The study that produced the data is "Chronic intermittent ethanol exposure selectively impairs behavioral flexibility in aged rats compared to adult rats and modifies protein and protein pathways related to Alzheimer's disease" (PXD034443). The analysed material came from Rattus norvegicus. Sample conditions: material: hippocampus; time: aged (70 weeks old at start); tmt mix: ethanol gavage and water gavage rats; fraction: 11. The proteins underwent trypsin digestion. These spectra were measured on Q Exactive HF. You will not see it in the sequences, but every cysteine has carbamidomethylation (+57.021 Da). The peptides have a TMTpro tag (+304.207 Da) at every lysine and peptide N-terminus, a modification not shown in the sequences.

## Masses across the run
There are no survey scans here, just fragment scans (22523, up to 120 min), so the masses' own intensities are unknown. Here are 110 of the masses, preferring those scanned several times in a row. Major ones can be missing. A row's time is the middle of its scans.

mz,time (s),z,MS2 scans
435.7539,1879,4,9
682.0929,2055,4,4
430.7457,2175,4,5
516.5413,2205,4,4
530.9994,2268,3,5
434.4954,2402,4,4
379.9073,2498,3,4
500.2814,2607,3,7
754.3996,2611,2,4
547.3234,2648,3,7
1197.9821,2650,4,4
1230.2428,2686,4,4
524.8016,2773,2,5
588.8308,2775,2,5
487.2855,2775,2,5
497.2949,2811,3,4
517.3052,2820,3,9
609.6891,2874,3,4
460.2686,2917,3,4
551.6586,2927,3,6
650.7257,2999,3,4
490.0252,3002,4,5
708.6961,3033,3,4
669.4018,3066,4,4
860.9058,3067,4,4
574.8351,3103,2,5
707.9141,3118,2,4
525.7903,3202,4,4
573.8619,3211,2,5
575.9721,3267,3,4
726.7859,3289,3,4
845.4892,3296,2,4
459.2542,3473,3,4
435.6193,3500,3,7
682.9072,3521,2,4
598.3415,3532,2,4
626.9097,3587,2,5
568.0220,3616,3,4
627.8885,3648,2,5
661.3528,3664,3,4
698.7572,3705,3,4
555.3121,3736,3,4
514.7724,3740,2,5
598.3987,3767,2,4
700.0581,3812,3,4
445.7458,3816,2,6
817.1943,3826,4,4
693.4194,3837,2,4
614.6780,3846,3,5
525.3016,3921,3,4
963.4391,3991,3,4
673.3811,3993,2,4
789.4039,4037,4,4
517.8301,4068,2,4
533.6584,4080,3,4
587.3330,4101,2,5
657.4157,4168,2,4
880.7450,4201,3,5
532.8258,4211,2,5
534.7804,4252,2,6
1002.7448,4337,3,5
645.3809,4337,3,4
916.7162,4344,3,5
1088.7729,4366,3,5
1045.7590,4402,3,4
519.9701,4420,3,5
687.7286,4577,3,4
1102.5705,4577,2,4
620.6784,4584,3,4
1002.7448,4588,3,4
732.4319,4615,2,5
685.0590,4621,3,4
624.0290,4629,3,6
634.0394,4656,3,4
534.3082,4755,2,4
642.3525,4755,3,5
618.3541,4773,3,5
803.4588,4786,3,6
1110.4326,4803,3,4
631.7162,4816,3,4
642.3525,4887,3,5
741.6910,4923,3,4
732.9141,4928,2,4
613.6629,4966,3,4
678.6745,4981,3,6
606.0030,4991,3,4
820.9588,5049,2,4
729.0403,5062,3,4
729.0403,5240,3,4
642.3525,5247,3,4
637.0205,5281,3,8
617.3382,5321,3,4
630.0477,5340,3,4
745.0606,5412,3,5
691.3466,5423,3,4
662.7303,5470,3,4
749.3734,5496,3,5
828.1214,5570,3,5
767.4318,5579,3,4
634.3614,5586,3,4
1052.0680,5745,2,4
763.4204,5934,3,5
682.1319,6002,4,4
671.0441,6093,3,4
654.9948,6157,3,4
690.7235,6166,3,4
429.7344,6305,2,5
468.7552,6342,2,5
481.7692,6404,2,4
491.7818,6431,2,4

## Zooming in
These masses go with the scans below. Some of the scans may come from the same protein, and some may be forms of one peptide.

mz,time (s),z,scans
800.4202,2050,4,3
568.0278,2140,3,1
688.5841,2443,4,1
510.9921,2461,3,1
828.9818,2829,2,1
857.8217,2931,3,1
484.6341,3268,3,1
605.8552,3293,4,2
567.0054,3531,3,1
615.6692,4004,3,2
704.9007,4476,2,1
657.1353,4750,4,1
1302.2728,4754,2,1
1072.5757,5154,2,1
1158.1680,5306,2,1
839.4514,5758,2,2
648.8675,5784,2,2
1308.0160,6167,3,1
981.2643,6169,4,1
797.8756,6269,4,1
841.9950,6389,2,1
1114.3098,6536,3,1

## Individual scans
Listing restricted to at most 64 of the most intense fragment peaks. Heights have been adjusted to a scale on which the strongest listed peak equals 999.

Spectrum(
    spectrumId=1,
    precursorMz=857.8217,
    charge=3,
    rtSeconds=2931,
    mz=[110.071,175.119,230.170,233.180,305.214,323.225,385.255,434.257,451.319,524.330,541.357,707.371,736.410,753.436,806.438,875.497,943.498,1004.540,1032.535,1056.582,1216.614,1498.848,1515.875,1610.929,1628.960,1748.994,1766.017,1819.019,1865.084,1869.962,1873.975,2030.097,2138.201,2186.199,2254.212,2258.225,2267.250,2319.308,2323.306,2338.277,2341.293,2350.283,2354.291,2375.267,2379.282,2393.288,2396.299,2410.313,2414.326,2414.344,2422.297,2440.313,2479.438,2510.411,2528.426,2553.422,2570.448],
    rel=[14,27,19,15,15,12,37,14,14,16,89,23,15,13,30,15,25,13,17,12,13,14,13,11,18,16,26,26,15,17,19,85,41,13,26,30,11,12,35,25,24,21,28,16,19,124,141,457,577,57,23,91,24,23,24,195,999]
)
Likeliest peptide: ECIVHLCVAKPDRPLR, probability 90%
Protein: cAMP-dependent protein kinase type I-beta regulatory subunit (Prkar1b, P81377)
Fragment matches: {"175.119": "y1", "385.255": "y3", "541.357": "y4", "753.436": "y6", "1515.875": "y10", "1628.960": "y11", "1766.017": "y12", "1865.084": "y13", "2138.201": "y15", "434.257": "b1", "707.371": "b3", "806.438": "b4", "943.498": "b5", "1056.582": "b6", "1216.614": "b7", "1819.019": "b10", "524.330": "y4-NH3", "736.410": "y6-NH3", "1498.848": "y10-NH3", "1748.994": "y12-NH3", "110.071": "immonium H", "305.214": "tag ion"}

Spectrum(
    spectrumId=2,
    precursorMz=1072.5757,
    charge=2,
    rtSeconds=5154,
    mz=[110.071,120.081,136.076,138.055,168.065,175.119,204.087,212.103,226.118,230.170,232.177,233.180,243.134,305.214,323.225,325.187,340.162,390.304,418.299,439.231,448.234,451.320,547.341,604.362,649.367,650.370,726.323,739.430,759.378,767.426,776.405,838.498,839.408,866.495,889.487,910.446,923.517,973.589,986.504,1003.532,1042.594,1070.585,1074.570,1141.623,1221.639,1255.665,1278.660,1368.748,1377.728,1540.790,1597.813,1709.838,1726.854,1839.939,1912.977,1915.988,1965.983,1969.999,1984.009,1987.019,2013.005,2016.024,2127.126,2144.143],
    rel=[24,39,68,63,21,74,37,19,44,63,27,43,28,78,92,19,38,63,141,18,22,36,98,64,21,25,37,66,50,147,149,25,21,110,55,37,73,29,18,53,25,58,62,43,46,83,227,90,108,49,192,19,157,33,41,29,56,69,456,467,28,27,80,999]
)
Likeliest peptide: LEGYVGFANLPNQVYR, probability 99%
Protein: Septin-7 (Septin7, Q9WVC0)
Fragment matches: {"175.119": "y1", "776.405": "y6", "889.487": "y7", "1003.532": "y8", "1074.570": "y9", "1221.639": "y10", "1278.660": "y11", "1377.728": "y12", "1540.790": "y13", "1597.813": "y14", "1726.854": "y15", "418.299": "b1", "547.341": "b2", "604.362": "b3", "767.426": "b4", "866.495": "b5", "923.517": "b6", "1070.585": "b7", "1141.623": "b8", "1255.665": "b9", "1368.748": "b10", "759.378": "y6-NH3", "986.504": "y8-NH3", "1709.838": "y15-NH3", "390.304": "a1", "739.430": "a4", "838.498": "a5", "1042.594": "a7", "2144.143": "parent", "212.103": "PN internal", "325.187": "NLP internal", "340.162": "PNQ internal", "439.231": "NLPN internal", "120.081": "immonium F", "136.076": "immonium Y", "305.214": "tag ion"}

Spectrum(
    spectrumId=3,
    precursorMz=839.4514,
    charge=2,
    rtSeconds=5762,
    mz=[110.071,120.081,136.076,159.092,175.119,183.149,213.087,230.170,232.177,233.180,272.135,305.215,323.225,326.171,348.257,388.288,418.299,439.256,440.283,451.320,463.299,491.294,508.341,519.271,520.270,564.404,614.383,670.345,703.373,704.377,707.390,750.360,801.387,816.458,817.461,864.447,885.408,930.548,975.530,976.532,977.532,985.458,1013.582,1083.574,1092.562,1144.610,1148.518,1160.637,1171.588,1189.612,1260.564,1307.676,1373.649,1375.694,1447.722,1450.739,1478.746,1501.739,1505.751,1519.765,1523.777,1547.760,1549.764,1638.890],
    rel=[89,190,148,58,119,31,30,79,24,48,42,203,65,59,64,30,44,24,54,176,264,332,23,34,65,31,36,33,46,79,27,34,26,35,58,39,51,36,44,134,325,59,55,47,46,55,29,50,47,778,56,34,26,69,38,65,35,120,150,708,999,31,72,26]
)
Likeliest peptide: WPDLLTEMVNR, probability 90%
Protein: Exportin-2 (Cse1l, A0ABK0L107)
Fragment matches: {"175.119": "y1", "519.271": "y4", "975.530": "y8", "491.294": "b1", "703.373": "b3", "816.458": "b4", "272.135": "y2-NH3", "463.299": "a1", "159.092": "immonium W", "305.215": "tag ion"}

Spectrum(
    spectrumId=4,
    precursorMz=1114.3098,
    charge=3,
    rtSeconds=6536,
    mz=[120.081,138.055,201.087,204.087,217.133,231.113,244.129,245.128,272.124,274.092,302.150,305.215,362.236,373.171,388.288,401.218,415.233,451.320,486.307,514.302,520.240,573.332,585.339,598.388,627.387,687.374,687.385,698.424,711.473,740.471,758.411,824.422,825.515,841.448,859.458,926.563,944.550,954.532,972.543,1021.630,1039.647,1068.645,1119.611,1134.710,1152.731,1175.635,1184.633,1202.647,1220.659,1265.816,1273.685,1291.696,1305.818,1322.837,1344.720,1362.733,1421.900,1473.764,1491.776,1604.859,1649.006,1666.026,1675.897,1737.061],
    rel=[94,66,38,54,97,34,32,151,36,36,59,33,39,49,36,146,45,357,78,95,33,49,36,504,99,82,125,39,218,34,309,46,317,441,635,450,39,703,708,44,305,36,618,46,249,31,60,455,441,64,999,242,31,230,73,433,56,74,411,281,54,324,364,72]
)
Likeliest peptide: GPNNATLFTAAEIAPFVGILLTNLFK, probability 99%
Protein: Exportin-2 (Cse1l, A0ABK0L107)
Fragment matches: {"451.320": "y1", "598.388": "y2", "711.473": "y3", "825.515": "y4", "926.563": "y5", "1039.647": "y6", "1152.731": "y7", "1265.816": "y8", "1322.837": "y9", "1421.900": "y10", "1666.026": "y12", "1737.061": "y13", "362.236": "b1", "573.332": "b3", "687.374": "b4", "758.411": "b5", "859.458": "b6", "972.543": "b7", "1119.611": "b8", "1220.659": "b9", "1291.696": "b10", "1362.733": "b11", "1491.776": "b12", "1604.859": "b13", "1675.897": "b14", "1021.630": "y6-H2O", "1134.710": "y7-H2O", "1305.818": "y9-NH3", "1649.006": "y12-NH3", "841.448": "b6-H2O", "954.532": "b7-H2O", "1202.647": "b9-H2O", "1273.685": "b10-H2O", "1344.720": "b11-H2O", "1473.764": "b12-H2O", "944.550": "a7", "201.087": "AE internal", "217.133": "PF-CO internal", "244.129": "TAA internal", "245.128": "PF internal", "272.124": "AAE internal", "373.171": "TAAE internal", "401.218": "PFVG internal", "415.233": "APFV internal", "514.302": "PFVGI internal", "627.387": "PFVGIL internal", "120.081": "immonium F", "305.215": "tag ion"}

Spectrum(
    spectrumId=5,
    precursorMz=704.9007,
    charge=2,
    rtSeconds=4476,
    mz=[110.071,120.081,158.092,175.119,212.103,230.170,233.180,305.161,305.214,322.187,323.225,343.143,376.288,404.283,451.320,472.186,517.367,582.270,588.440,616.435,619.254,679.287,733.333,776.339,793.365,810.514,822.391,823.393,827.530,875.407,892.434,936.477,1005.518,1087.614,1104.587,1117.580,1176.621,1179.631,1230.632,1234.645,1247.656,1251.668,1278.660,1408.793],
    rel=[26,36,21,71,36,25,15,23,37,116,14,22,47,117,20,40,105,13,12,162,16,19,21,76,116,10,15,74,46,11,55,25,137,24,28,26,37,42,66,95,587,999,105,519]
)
Likeliest peptide: VIVPNMEFR, probability 99%
Protein: Exportin-2 (Cse1l, A0ABK0L107)
Fragment matches: {"175.119": "y1", "322.187": "y2", "582.270": "y4", "793.365": "y6", "892.434": "y7", "1005.518": "y8", "404.283": "b1", "517.367": "b2", "616.435": "b3", "827.530": "b5", "1087.614": "b7", "158.092": "y1-NH3", "305.161": "y2-NH3", "679.287": "y5-NH3", "776.339": "y6-NH3", "875.407": "y7-NH3", "376.288": "a1", "588.440": "a3", "1408.793": "parent", "343.143": "PNM internal", "472.186": "PNME internal", "619.254": "PNMEF internal", "120.081": "immonium F", "305.214": "tag ion"}

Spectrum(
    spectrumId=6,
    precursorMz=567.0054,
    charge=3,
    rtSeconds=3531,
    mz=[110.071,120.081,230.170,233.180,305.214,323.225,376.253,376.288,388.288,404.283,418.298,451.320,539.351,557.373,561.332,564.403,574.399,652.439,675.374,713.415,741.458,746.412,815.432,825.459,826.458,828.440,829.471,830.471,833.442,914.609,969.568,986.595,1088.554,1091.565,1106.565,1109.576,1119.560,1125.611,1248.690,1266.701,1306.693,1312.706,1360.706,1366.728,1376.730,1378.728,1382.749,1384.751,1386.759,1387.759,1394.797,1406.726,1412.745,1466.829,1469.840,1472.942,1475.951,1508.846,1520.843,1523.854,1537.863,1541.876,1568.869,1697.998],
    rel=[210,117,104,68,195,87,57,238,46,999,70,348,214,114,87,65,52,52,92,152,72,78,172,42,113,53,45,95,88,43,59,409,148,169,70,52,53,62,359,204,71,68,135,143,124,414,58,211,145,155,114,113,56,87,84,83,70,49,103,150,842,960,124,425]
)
Likeliest peptide: LRPSLDFDK, probability 99%
Protein: Family with sequence similarity 53, member C (Fam53c, D3ZH55)
Fragment matches: {"451.320": "y1", "713.415": "y3", "828.440": "y4", "1125.611": "y7", "418.298": "b1", "574.399": "b2", "986.595": "b6", "1248.690": "b8", "557.373": "b2-NH3", "741.458": "b4-NH3", "969.568": "b6-NH3", "561.332": "parent-NH3+++", "120.081": "immonium F", "305.214": "tag ion"}

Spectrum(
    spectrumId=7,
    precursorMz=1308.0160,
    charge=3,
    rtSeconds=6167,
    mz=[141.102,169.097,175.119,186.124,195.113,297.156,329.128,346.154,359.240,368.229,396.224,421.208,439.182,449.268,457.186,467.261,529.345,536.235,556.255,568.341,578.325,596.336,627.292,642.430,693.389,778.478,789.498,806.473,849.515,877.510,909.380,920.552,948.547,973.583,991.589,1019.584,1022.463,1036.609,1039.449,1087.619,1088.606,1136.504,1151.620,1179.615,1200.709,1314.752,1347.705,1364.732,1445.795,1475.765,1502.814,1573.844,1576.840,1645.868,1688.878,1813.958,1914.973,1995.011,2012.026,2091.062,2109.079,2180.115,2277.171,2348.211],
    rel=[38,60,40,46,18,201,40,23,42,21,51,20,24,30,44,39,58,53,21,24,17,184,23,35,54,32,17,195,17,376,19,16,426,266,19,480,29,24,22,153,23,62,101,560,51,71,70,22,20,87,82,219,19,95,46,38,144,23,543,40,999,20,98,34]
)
Likeliest peptide: GSFPLAAACPAQVAPAPPPEDAGMNLNPSFLGIALR, probability 99%
Protein: Polyisoprenoid diphosphate/phosphate phosphohydrolase PLPP6 (Plpp6, Q66H88)
Fragment matches: {"175.119": "y1", "359.240": "y3", "529.345": "y5", "642.430": "y6", "789.498": "y7", "973.583": "y9", "1087.619": "y10", "1200.709": "y11", "1314.752": "y12", "1445.795": "y13", "1502.814": "y14", "1573.844": "y15", "1688.878": "y16", "1914.973": "y18", "2012.026": "y19", "2109.079": "y20", "2180.115": "y21", "2277.171": "y22", "2348.211": "y23", "449.268": "b2", "596.336": "b3", "693.389": "b4", "806.473": "b5", "877.510": "b6", "948.547": "b7", "1019.584": "b8", "1179.615": "b9", "1347.705": "b11", "1475.765": "b12", "1645.868": "b14", "1813.958": "b16", "1995.011": "y19-NH3", "2091.062": "y20-H2O", "578.325": "b3-H2O", "568.341": "a3", "778.478": "a5", "849.515": "a6", "920.552": "a7", "991.589": "a8", "1151.620": "a9", "141.102": "PA-CO internal", "169.097": "PA internal", "195.113": "PP internal", "297.156": "PAQ internal", "329.128": "ACP internal", "396.224": "PAQV internal", "421.208": "PPPE internal", "439.182": "PPED internal", "457.186": "CPAQ internal", "467.261": "PAQVA internal", "536.235": "PPPED internal"}

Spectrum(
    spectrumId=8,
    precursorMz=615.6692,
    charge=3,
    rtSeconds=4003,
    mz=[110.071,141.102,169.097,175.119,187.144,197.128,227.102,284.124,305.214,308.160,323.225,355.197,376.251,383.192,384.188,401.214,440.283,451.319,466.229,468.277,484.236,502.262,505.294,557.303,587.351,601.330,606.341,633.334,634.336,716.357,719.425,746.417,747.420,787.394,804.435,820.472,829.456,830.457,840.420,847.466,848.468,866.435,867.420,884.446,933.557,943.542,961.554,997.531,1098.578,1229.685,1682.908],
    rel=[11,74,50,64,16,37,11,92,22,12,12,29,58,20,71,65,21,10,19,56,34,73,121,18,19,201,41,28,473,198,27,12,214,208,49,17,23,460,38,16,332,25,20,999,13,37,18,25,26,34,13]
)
Likeliest peptide: AEEITIPADVTPER, probability 99%
Protein: Mitochondrial Rho GTPase (Rhot1, A1L1L6)
Fragment matches: {"175.119": "y1", "401.214": "y3", "502.262": "y4", "601.330": "y5", "716.357": "y6", "787.394": "y7", "884.446": "y8", "997.531": "y9", "1098.578": "y10", "376.251": "b1", "505.294": "b2", "634.336": "b3", "747.420": "b4", "848.468": "b5", "961.554": "b6", "384.188": "y3-NH3", "866.435": "y8-H2O", "867.420": "y8-NH3", "830.457": "b5-H2O", "943.542": "b6-H2O", "719.425": "a4", "820.472": "a5", "933.557": "a6", "141.102": "PA-CO internal", "169.097": "PA internal", "227.102": "PE internal", "284.124": "PAD internal", "383.192": "PADV internal", "484.236": "PADVT internal", "305.214": "tag ion"}

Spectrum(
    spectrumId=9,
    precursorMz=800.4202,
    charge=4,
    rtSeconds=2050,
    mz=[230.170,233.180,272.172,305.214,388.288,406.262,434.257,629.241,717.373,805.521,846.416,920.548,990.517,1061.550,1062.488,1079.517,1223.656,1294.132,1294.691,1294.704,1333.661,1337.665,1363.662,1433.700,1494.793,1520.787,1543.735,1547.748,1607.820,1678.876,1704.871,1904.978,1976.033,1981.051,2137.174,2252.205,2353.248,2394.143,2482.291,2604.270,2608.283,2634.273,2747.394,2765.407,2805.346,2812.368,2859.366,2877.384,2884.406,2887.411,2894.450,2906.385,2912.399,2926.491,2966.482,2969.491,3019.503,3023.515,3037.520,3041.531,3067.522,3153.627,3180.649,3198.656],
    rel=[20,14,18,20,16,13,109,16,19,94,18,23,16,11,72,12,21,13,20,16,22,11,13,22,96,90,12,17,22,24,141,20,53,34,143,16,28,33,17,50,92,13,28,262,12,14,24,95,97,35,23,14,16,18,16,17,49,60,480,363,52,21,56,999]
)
Likeliest peptide: EPGEETDKPSPEASSEDTKPR, probability 99%
Protein: Opioid growth factor receptor-like protein 1 (Ogfrl1, Q4KLH3)
Fragment matches: {"272.172": "y2", "805.521": "y4", "920.548": "y5", "1223.656": "y8", "1294.691": "y9", "1520.787": "y11", "1607.820": "y12", "1704.871": "y13", "2137.174": "y14", "2252.205": "y15", "2353.248": "y16", "2482.291": "y17", "2765.407": "y20", "434.257": "b1", "717.373": "b4", "846.416": "b5", "1062.488": "b7", "1494.793": "b8", "1678.876": "b10", "1904.978": "b12", "2394.143": "b17", "2747.394": "y20-H2O", "406.262": "a1", "3198.656": "parent", "629.241": "PGEETD internal", "305.214": "tag ion"}

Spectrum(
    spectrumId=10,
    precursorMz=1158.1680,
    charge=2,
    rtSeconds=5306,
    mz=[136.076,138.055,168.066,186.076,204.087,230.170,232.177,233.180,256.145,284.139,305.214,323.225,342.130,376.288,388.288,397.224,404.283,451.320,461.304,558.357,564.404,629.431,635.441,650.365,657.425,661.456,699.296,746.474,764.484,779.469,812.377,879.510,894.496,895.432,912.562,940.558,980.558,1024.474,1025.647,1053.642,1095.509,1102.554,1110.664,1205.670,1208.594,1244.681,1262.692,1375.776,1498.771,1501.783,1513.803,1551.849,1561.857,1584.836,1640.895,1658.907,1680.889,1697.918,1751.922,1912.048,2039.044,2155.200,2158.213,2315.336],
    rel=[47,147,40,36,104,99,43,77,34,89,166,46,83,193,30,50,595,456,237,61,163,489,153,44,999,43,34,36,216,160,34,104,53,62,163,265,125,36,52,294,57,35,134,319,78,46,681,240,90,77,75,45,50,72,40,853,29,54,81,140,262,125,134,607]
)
Likeliest peptide: VGPVPWLGPQTDEAIK, probability 99%
Protein: Ferrochelatase (Fech, A0A8I6GEM4)
Fragment matches: {"451.320": "y1", "564.404": "y2", "635.441": "y3", "764.484": "y4", "879.510": "y5", "980.558": "y6", "1205.670": "y8", "1262.692": "y9", "1375.776": "y10", "1561.857": "y11", "1658.907": "y12", "1912.048": "y15", "404.283": "b1", "461.304": "b2", "558.357": "b3", "657.425": "b4", "940.558": "b6", "1053.642": "b7", "1110.664": "b8", "1551.849": "b12", "1680.889": "b13", "1751.922": "b14", "746.474": "y4-H2O", "1244.681": "y9-H2O", "1640.895": "y12-H2O", "376.288": "a1", "629.431": "a4", "912.562": "a6", "1025.647": "a7", "2315.336": "parent", "256.145": "PW-CO internal", "284.139": "PW internal", "397.224": "PWL internal", "650.365": "PVPWLG internal", "305.214": "tag ion"}

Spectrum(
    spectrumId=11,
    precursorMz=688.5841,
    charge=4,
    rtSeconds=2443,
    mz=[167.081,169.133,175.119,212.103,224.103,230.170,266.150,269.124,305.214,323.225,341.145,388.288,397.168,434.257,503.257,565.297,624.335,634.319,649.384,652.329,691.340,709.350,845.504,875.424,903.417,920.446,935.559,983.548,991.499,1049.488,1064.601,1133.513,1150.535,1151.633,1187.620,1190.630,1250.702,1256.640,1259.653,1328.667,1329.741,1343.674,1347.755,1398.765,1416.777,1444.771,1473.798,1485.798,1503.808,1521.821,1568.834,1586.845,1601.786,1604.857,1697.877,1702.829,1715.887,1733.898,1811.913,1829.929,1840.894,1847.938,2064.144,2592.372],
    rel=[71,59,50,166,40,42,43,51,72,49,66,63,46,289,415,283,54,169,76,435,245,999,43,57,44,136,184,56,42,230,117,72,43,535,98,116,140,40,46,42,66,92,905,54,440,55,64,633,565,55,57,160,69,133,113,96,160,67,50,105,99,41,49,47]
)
Likeliest peptide: EMSGPNETSS(ph)PVSEKPSGSR, probability 95%
Protein: SRC kinase signaling inhibitor 1 (Srcin1, A0ABK0LBK2)
Fragment matches: {"175.119": "y1", "503.257": "y5", "935.559": "y6", "1064.601": "y7", "1151.633": "y8", "1250.702": "y9", "1347.755": "y10", "1601.786": "y12", "1702.829": "y13", "434.257": "b1", "565.297": "b2", "652.329": "b3", "709.350": "b4", "920.446": "b6", "1049.488": "b7", "1150.535": "b8", "1329.741": "y10-H2O", "1416.777": "y11-H3PO4", "1503.808": "y12-H3PO4", "1604.857": "y13-H3PO4", "1733.898": "y14-H3PO4", "1847.938": "y15-H3PO4", "634.319": "b3-H2O", "691.340": "b4-H2O", "903.417": "b6-NH3", "1133.513": "b8-NH3", "624.335": "a3", "212.103": "PN internal", "269.124": "GPN internal", "341.145": "PNE internal", "649.384": "SEK internal", "845.504": "PVSEK internal", "305.214": "tag ion"}

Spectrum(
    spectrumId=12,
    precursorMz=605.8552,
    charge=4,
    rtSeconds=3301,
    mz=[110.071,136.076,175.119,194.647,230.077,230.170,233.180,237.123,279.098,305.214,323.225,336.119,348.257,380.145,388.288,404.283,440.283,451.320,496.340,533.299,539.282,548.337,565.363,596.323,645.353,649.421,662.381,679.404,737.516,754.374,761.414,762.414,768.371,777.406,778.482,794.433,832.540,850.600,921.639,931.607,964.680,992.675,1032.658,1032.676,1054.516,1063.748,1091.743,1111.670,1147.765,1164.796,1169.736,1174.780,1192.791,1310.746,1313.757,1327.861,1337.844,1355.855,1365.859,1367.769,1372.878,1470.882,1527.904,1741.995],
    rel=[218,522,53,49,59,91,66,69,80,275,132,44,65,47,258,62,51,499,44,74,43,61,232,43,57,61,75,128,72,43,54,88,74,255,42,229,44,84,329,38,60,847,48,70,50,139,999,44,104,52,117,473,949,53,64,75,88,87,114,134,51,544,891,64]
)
Likeliest peptide: KLAAVTYN(deam)GVDNNK, probability 98%
Protein: Septin-7 (Septin7, Q9WVC0)
Fragment matches: {"451.320": "y1", "565.363": "y2", "679.404": "y3", "794.433": "y4", "737.516": "b1", "850.600": "b2", "921.639": "b3", "992.675": "b4", "1091.743": "b5", "1192.791": "b6", "1355.855": "b7", "1470.882": "b8", "1527.904": "b9", "1741.995": "b11", "548.337": "y2-NH3", "662.381": "y3-NH3", "777.406": "y4-NH3", "1174.780": "b6-H2O", "1337.844": "b7-H2O", "964.680": "a4", "1063.748": "a5", "1164.796": "a6", "1327.861": "a7", "230.077": "DN internal", "279.098": "YN(deam) internal", "336.119": "YN(deam)G internal", "380.145": "TYN(deam) internal", "136.076": "immonium Y", "305.214": "tag ion"}

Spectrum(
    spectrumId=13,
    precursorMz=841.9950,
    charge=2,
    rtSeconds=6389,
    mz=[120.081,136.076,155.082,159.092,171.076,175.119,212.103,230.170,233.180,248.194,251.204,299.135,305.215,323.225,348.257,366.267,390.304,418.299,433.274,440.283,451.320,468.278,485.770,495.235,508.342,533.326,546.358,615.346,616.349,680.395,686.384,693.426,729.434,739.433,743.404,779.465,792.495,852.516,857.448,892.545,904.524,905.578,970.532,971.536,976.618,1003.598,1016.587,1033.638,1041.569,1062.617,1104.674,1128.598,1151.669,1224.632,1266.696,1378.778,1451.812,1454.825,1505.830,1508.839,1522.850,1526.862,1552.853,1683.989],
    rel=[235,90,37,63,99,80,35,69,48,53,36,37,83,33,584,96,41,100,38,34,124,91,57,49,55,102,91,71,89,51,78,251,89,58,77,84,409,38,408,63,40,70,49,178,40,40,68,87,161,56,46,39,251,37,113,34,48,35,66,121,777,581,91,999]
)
Likeliest peptide: LDFVLTSLMALR, probability 90%
Protein: Regulator of microtubule dynamics protein 3 (Rmdn3, Q66H15)
Fragment matches: {"175.119": "y1", "904.524": "y8", "1003.598": "y9", "418.299": "b1", "533.326": "b2", "680.395": "b3", "779.465": "b4", "892.545": "b5", "1062.617": "b7-H2O", "390.304": "a1", "120.081": "immonium F", "305.215": "tag ion"}

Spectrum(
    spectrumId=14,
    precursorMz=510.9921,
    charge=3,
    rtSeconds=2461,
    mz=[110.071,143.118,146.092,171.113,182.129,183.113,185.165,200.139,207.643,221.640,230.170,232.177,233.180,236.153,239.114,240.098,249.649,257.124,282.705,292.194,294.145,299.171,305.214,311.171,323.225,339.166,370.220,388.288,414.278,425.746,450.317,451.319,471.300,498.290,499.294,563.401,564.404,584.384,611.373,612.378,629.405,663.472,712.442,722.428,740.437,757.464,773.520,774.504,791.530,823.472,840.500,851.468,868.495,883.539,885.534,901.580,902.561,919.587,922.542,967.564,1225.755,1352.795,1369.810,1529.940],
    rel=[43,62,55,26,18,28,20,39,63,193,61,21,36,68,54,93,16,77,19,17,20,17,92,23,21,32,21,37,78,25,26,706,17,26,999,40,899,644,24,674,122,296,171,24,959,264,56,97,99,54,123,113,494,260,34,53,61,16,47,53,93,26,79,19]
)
Likeliest peptide: HGIQQVLK, probability 99%
Protein: cAMP-dependent protein kinase type I-beta regulatory subunit (Prkar1b, P81377)
Fragment matches: {"451.319": "y1", "564.404": "y2", "282.705": "y2++", "663.472": "y3", "791.530": "y4", "919.587": "y5", "221.640": "b1++", "499.294": "b2", "612.378": "b3", "740.437": "b4", "868.495": "b5", "967.564": "b6", "773.520": "y4-H2O", "774.504": "y4-NH3", "902.561": "y5-NH3", "722.428": "b4-H2O", "851.468": "b5-NH3", "425.746": "b5-H2O++", "414.278": "a1", "471.300": "a2", "584.384": "a3", "712.442": "a4", "840.500": "a5", "143.118": "GI-CO internal", "171.113": "GI internal", "257.124": "QQ internal", "299.171": "GIQ internal", "110.071": "immonium H", "305.214": "tag ion"}

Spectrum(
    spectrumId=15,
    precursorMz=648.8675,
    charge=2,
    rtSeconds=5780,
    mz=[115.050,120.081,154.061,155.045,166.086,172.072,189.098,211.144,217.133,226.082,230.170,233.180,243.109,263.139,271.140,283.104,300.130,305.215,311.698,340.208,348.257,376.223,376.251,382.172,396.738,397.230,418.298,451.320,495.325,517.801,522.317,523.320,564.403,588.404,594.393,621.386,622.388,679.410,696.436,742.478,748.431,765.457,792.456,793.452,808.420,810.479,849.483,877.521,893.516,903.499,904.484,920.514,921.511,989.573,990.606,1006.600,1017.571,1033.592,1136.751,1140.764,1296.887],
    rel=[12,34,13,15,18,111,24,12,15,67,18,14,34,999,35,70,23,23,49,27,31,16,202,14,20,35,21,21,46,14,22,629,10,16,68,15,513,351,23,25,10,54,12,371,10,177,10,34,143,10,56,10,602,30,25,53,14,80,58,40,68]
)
Likeliest peptide: no confident match

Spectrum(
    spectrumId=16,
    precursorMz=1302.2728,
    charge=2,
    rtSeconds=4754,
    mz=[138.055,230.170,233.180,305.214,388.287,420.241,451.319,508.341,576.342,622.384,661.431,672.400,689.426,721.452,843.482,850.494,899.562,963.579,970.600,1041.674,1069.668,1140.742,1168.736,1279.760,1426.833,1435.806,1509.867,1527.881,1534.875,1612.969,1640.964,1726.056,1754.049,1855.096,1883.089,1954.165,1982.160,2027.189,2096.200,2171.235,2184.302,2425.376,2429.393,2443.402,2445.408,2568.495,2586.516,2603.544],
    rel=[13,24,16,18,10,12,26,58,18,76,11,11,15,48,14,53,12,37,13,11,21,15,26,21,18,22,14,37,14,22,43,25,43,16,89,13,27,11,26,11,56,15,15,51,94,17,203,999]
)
Likeliest peptide: DRLPLAVVGSNTIIEVNGK, probability 99%
Protein: Septin-7 (Septin7, Q9WVC0)
Fragment matches: {"451.319": "y1", "508.341": "y2", "622.384": "y3", "721.452": "y4", "850.494": "y5", "963.579": "y6", "1435.806": "y11", "1534.875": "y12", "2184.302": "y18", "420.241": "b1", "576.342": "b2", "689.426": "b3", "899.562": "b5", "970.600": "b6", "1069.668": "b7", "1168.736": "b8", "1426.833": "b11", "1527.881": "b12", "1640.964": "b13", "1754.049": "b14", "1883.089": "b15", "1982.160": "b16", "2096.200": "b17", "672.400": "b3-NH3", "1509.867": "b12-H2O", "661.431": "a3", "1041.674": "a7", "1140.742": "a8", "1612.969": "a13", "1726.056": "a14", "1855.096": "a15", "1954.165": "a16", "2603.544": "parent", "305.214": "tag ion"}

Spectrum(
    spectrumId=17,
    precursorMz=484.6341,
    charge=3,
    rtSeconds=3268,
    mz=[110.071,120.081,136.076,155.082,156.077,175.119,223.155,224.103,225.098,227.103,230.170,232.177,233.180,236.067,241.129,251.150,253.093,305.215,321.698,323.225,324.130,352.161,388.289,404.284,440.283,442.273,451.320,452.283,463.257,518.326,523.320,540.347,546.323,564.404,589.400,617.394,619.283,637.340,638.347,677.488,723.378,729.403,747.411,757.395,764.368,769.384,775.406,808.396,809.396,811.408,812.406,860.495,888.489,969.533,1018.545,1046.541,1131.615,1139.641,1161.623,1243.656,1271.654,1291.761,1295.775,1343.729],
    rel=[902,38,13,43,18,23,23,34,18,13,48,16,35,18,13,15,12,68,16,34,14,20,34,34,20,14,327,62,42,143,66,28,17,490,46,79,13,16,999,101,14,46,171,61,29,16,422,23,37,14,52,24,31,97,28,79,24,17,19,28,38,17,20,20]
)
Likeliest peptide: FADHILK, probability 99%
Protein: Ferrochelatase (Fech, A0A8I6GEM4)
Fragment matches: {"451.320": "y1", "564.404": "y2", "677.488": "y3", "452.283": "b1", "523.320": "b2", "638.347": "b3", "775.406": "b4", "888.489": "b5", "757.395": "b4-H2O", "747.411": "a4", "860.495": "a5", "223.155": "HI-CO internal", "225.098": "DH-CO internal", "251.150": "HI internal", "253.093": "DH internal", "324.130": "ADH internal", "110.071": "immonium H", "120.081": "immonium F", "305.215": "tag ion"}

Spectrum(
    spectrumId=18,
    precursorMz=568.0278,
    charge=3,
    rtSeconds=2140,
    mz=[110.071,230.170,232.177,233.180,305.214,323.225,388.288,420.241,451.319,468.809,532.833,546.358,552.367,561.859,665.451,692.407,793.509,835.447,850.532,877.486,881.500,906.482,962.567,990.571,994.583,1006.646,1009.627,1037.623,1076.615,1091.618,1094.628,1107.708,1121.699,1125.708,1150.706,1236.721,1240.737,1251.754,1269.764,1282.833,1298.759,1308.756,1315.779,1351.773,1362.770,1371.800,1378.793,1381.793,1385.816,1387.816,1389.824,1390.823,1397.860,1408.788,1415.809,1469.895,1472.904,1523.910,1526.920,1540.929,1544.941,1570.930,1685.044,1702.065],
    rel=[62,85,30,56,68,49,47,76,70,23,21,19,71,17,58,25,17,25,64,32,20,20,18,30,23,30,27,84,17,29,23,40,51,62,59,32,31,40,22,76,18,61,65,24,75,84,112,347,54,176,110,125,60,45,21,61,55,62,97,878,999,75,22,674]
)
Likeliest peptide: N(deam)KGQLTK, probability 90%
Protein: Septin-7 (Septin7, Q9WVC0)
Fragment matches: {"451.319": "y1", "552.367": "y2", "665.451": "y3", "793.509": "y4", "850.532": "y5", "1282.833": "y6", "420.241": "b1", "1037.623": "b4", "1150.706": "b5", "1251.754": "b6", "1009.627": "a4", "1702.065": "parent", "305.214": "tag ion"}

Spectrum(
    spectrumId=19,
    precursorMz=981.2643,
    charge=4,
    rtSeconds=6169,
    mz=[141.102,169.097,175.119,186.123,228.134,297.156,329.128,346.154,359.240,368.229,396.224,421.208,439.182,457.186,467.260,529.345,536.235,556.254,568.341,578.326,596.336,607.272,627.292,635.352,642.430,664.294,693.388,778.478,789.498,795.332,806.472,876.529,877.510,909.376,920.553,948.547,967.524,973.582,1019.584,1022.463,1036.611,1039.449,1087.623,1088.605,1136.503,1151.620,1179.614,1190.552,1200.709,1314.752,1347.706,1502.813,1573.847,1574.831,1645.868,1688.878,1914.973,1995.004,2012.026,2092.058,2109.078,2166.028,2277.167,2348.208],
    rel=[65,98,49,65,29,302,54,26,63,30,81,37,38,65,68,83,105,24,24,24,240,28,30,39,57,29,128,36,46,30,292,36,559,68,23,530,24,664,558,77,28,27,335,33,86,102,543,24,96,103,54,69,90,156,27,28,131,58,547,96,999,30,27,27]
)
The same neutral mass as scan 7, in a different charge state and at about the same time. Shared peaks include that scan's y14, y15, y16, y18, y19, y20, y22 and y23.
Likeliest peptide: GSFPLAAACPAQVAPAPPPEDAGMNLNPSFLGIALR, probability 99%
Protein: Polyisoprenoid diphosphate/phosphate phosphohydrolase PLPP6 (Plpp6, Q66H88)
Fragment matches: {"175.119": "y1", "359.240": "y3", "529.345": "y5", "642.430": "y6", "789.498": "y7", "876.529": "y8", "973.582": "y9", "1087.623": "y10", "1200.709": "y11", "1314.752": "y12", "1502.813": "y14", "1573.847": "y15", "1688.878": "y16", "1914.973": "y18", "2012.026": "y19", "2109.078": "y20", "2277.167": "y22", "2348.208": "y23", "596.336": "b3", "693.388": "b4", "806.472": "b5", "877.510": "b6", "948.547": "b7", "1019.584": "b8", "1179.614": "b9", "1347.706": "b11", "1574.831": "b13", "1645.868": "b14", "1995.004": "y19-NH3", "2092.058": "y20-NH3", "578.326": "b3-H2O", "568.341": "a3", "778.478": "a5", "920.553": "a7", "1151.620": "a9", "141.102": "PA-CO internal", "169.097": "PA internal", "228.134": "QV internal", "297.156": "PAQ internal", "329.128": "ACP internal", "396.224": "PAQV internal", "421.208": "PPPE internal", "439.182": "PPED internal", "457.186": "CPAQ internal", "467.260": "PAQVA internal", "536.235": "PPPED internal", "607.272": "PPPEDA internal"}

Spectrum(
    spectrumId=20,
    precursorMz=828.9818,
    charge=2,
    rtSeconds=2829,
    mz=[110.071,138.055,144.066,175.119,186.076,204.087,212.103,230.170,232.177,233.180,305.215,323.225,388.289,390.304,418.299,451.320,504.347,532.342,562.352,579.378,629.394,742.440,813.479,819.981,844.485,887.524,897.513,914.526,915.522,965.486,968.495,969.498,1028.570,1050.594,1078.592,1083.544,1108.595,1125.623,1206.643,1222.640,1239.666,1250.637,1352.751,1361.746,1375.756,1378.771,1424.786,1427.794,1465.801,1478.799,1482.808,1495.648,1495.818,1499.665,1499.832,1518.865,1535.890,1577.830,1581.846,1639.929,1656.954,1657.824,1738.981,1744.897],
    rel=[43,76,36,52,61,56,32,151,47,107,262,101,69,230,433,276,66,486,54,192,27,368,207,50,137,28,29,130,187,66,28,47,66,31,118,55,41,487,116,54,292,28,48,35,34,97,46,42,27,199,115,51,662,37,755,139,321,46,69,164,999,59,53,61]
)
Likeliest peptide: INPNTAYQK, probability 99%
Protein: SMEK homolog 1 (Ppp4r3a, A0A8I6AS21)
Fragment matches: {"451.320": "y1", "579.378": "y2", "742.440": "y3", "813.479": "y4", "914.526": "y5", "1028.570": "y6", "1125.623": "y7", "1239.666": "y8", "418.299": "b1", "532.342": "b2", "629.394": "b3", "844.485": "b5", "915.522": "b6", "1078.592": "b7", "1206.643": "b8", "562.352": "y2-NH3", "1108.595": "y7-NH3", "1222.640": "y8-NH3", "897.513": "b6-H2O", "390.304": "a1", "504.347": "a2", "887.524": "a6", "1050.594": "a7", "819.981": "parent-H2O++", "1656.954": "parent", "212.103": "NP internal", "305.215": "tag ion"}

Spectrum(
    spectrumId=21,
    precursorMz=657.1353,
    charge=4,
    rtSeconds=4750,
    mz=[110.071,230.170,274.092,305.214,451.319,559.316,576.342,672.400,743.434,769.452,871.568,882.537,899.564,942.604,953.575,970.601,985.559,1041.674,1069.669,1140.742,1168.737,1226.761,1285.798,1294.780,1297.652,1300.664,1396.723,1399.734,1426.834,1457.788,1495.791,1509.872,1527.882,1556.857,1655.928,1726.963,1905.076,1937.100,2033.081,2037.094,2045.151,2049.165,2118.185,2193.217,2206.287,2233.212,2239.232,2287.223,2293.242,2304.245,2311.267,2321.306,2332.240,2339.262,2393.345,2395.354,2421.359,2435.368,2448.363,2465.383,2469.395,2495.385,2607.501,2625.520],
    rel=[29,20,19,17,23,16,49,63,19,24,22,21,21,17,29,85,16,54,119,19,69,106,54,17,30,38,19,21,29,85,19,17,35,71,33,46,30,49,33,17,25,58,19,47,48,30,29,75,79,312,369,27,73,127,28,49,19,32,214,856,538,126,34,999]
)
Against scan 16, this peptide measures about 21.98 Da heavier. Recurring here: scan 16's b2, b5, b6, b7, b8, b11, b12 and y1. Shifted by that mass: scan 16's b15 to 1905.076, b17 to 2118.185, y6 to 985.559, y11 to 1457.788, y12 to 1556.857.
Likeliest peptide: DRLPLAVVGSNTIIEVNGK with a sodium ion in place of a proton (+21.982 Da); the site is not settled, probability 90%
Protein: Septin-7 (Septin7, Q9WVC0)
Fragment matches: {"451.319": "y1", "985.559": "y6", "1457.788": "y11", "1556.857": "y12", "1655.928": "y13", "1726.963": "y14", "1937.100": "y16", "2206.287": "y18", "576.342": "b2", "899.564": "b5", "970.601": "b6", "1069.669": "b7", "1168.737": "b8", "1426.834": "b11", "1527.882": "b12", "1905.076": "b15", "2118.185": "b17", "559.316": "b2-NH3", "672.400": "b3-NH3", "769.452": "b4-NH3", "882.537": "b5-NH3", "953.575": "b6-NH3", "1294.780": "b10-H2O", "1509.872": "b12-H2O", "871.568": "a5", "942.604": "a6", "1041.674": "a7", "1140.742": "a8", "2625.520": "parent", "305.214": "tag ion"}

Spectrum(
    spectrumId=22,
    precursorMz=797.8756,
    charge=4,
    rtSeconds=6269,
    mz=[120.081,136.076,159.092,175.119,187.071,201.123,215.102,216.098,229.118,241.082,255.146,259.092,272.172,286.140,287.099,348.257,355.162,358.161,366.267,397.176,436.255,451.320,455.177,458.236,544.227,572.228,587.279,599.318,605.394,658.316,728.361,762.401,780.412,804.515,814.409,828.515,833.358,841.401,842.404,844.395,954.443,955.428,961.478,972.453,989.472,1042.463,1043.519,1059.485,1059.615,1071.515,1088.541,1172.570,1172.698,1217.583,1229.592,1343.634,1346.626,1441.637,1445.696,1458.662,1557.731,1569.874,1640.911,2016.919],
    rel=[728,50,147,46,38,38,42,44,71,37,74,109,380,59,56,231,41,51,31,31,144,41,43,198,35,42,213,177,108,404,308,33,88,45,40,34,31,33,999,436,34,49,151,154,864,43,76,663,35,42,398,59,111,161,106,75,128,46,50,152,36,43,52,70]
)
Likeliest peptide: MYENFVEEVDAVDNGISQWAEGEPR, probability 99%
Protein: MYG1 exonuclease (Myg1, Q641W2)
Fragment matches: {"175.119": "y1", "272.172": "y2", "458.236": "y4", "587.279": "y5", "658.316": "y6", "844.395": "y7", "972.453": "y8", "1059.485": "y9", "1172.570": "y10", "1229.592": "y11", "1343.634": "y12", "1458.662": "y13", "1557.731": "y14", "436.255": "b1", "599.318": "b2", "728.361": "b3", "842.404": "b4", "989.472": "b5", "1088.541": "b6", "1217.583": "b7", "1346.626": "b8", "1445.696": "b9", "2016.919": "b15", "255.146": "y2-NH3", "954.443": "y8-H2O", "955.428": "y8-NH3", "1042.463": "y9-NH3", "1441.637": "y13-NH3", "1071.515": "b6-NH3", "814.409": "a4", "961.478": "a5", "187.071": "DA internal", "201.123": "IS internal", "215.102": "VD internal", "216.098": "SQ internal", "229.118": "VE internal", "241.082": "EE-H2O internal", "259.092": "EE internal", "286.140": "VDA internal", "287.099": "DNG internal", "358.161": "VEE internal", "120.081": "immonium F", "136.076": "immonium Y", "159.092": "immonium W"}

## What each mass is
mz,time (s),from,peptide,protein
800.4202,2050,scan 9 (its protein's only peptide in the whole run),EPGEETDKPSPEASSEDTKPR,Ogfrl1 (rests on one peptide)
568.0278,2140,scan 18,N(deam)KGQLTK,Septin7
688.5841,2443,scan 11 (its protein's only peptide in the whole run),EMSGPNETSS(ph)PVSEKPSGSR,Srcin1 (rests on one peptide)
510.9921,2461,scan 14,HGIQQVLK,Prkar1b
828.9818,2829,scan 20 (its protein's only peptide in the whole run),INPNTAYQK,Ppp4r3a (rests on one peptide)
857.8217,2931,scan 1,ECIVHLCVAKPDRPLR,Prkar1b
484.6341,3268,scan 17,FADHILK,Fech
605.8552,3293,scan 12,KLAAVTYN(deam)GVDNNK,Septin7
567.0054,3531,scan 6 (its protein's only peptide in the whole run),LRPSLDFDK,Fam53c (rests on one peptide)
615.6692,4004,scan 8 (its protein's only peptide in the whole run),AEEITIPADVTPER,Rhot1 (rests on one peptide)
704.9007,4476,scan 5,VIVPNMEFR,Cse1l
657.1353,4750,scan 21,"DRLPLAVVGSNTIIEVNGK and a sodium ion in place of a proton (+21.982 Da), position not fixed by the fragments",Septin7
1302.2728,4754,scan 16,DRLPLAVVGSNTIIEVNGK,Septin7
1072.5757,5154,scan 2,LEGYVGFANLPNQVYR,Septin7
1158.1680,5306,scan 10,VGPVPWLGPQTDEAIK,Fech
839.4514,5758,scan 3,WPDLLTEMVNR,Cse1l
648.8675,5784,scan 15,unassigned,-
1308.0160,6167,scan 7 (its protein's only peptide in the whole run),GSFPLAAACPAQVAPAPPPEDAGMNLNPSFLGIALR,Plpp6 (rests on one peptide)
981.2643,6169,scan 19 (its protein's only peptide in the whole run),GSFPLAAACPAQVAPAPPPEDAGMNLNPSFLGIALR,Plpp6 (rests on one peptide)
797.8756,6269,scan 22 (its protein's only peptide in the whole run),MYENFVEEVDAVDNGISQWAEGEPR,Myg1 (rests on one peptide)
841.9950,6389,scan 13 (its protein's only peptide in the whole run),LDFVLTSLMALR,Rmdn3 (rests on one peptide)
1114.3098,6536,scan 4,GPNNATLFTAAEIAPFVGILLTNLFK,Cse1l

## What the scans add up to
- Scans 1 and 14: 2 peptides of cAMP-dependent protein kinase type I-beta regulatory subunit (Prkar1b, P81377). These scans cover residues 25-48 of its 381 residues.
- Scans 2, 12, 16, 18 and 21: 4 peptides of Septin-7 (Septin7, Q9WVC0). These scans cover residues 26-41, 241-259 and 312-332 of its 436 residues.
- Scans 3, 4 and 5: 3 peptides of Exportin-2 (Cse1l, A0ABK0L107). These scans cover residues 127-137, 347-355 and 534-559 of its 978 residues.
- Scans 10 and 17: 2 peptides of Ferrochelatase (Fech, A0A8I6GEM4). These scans cover residues 267-273 and 335-350 of its 453 residues.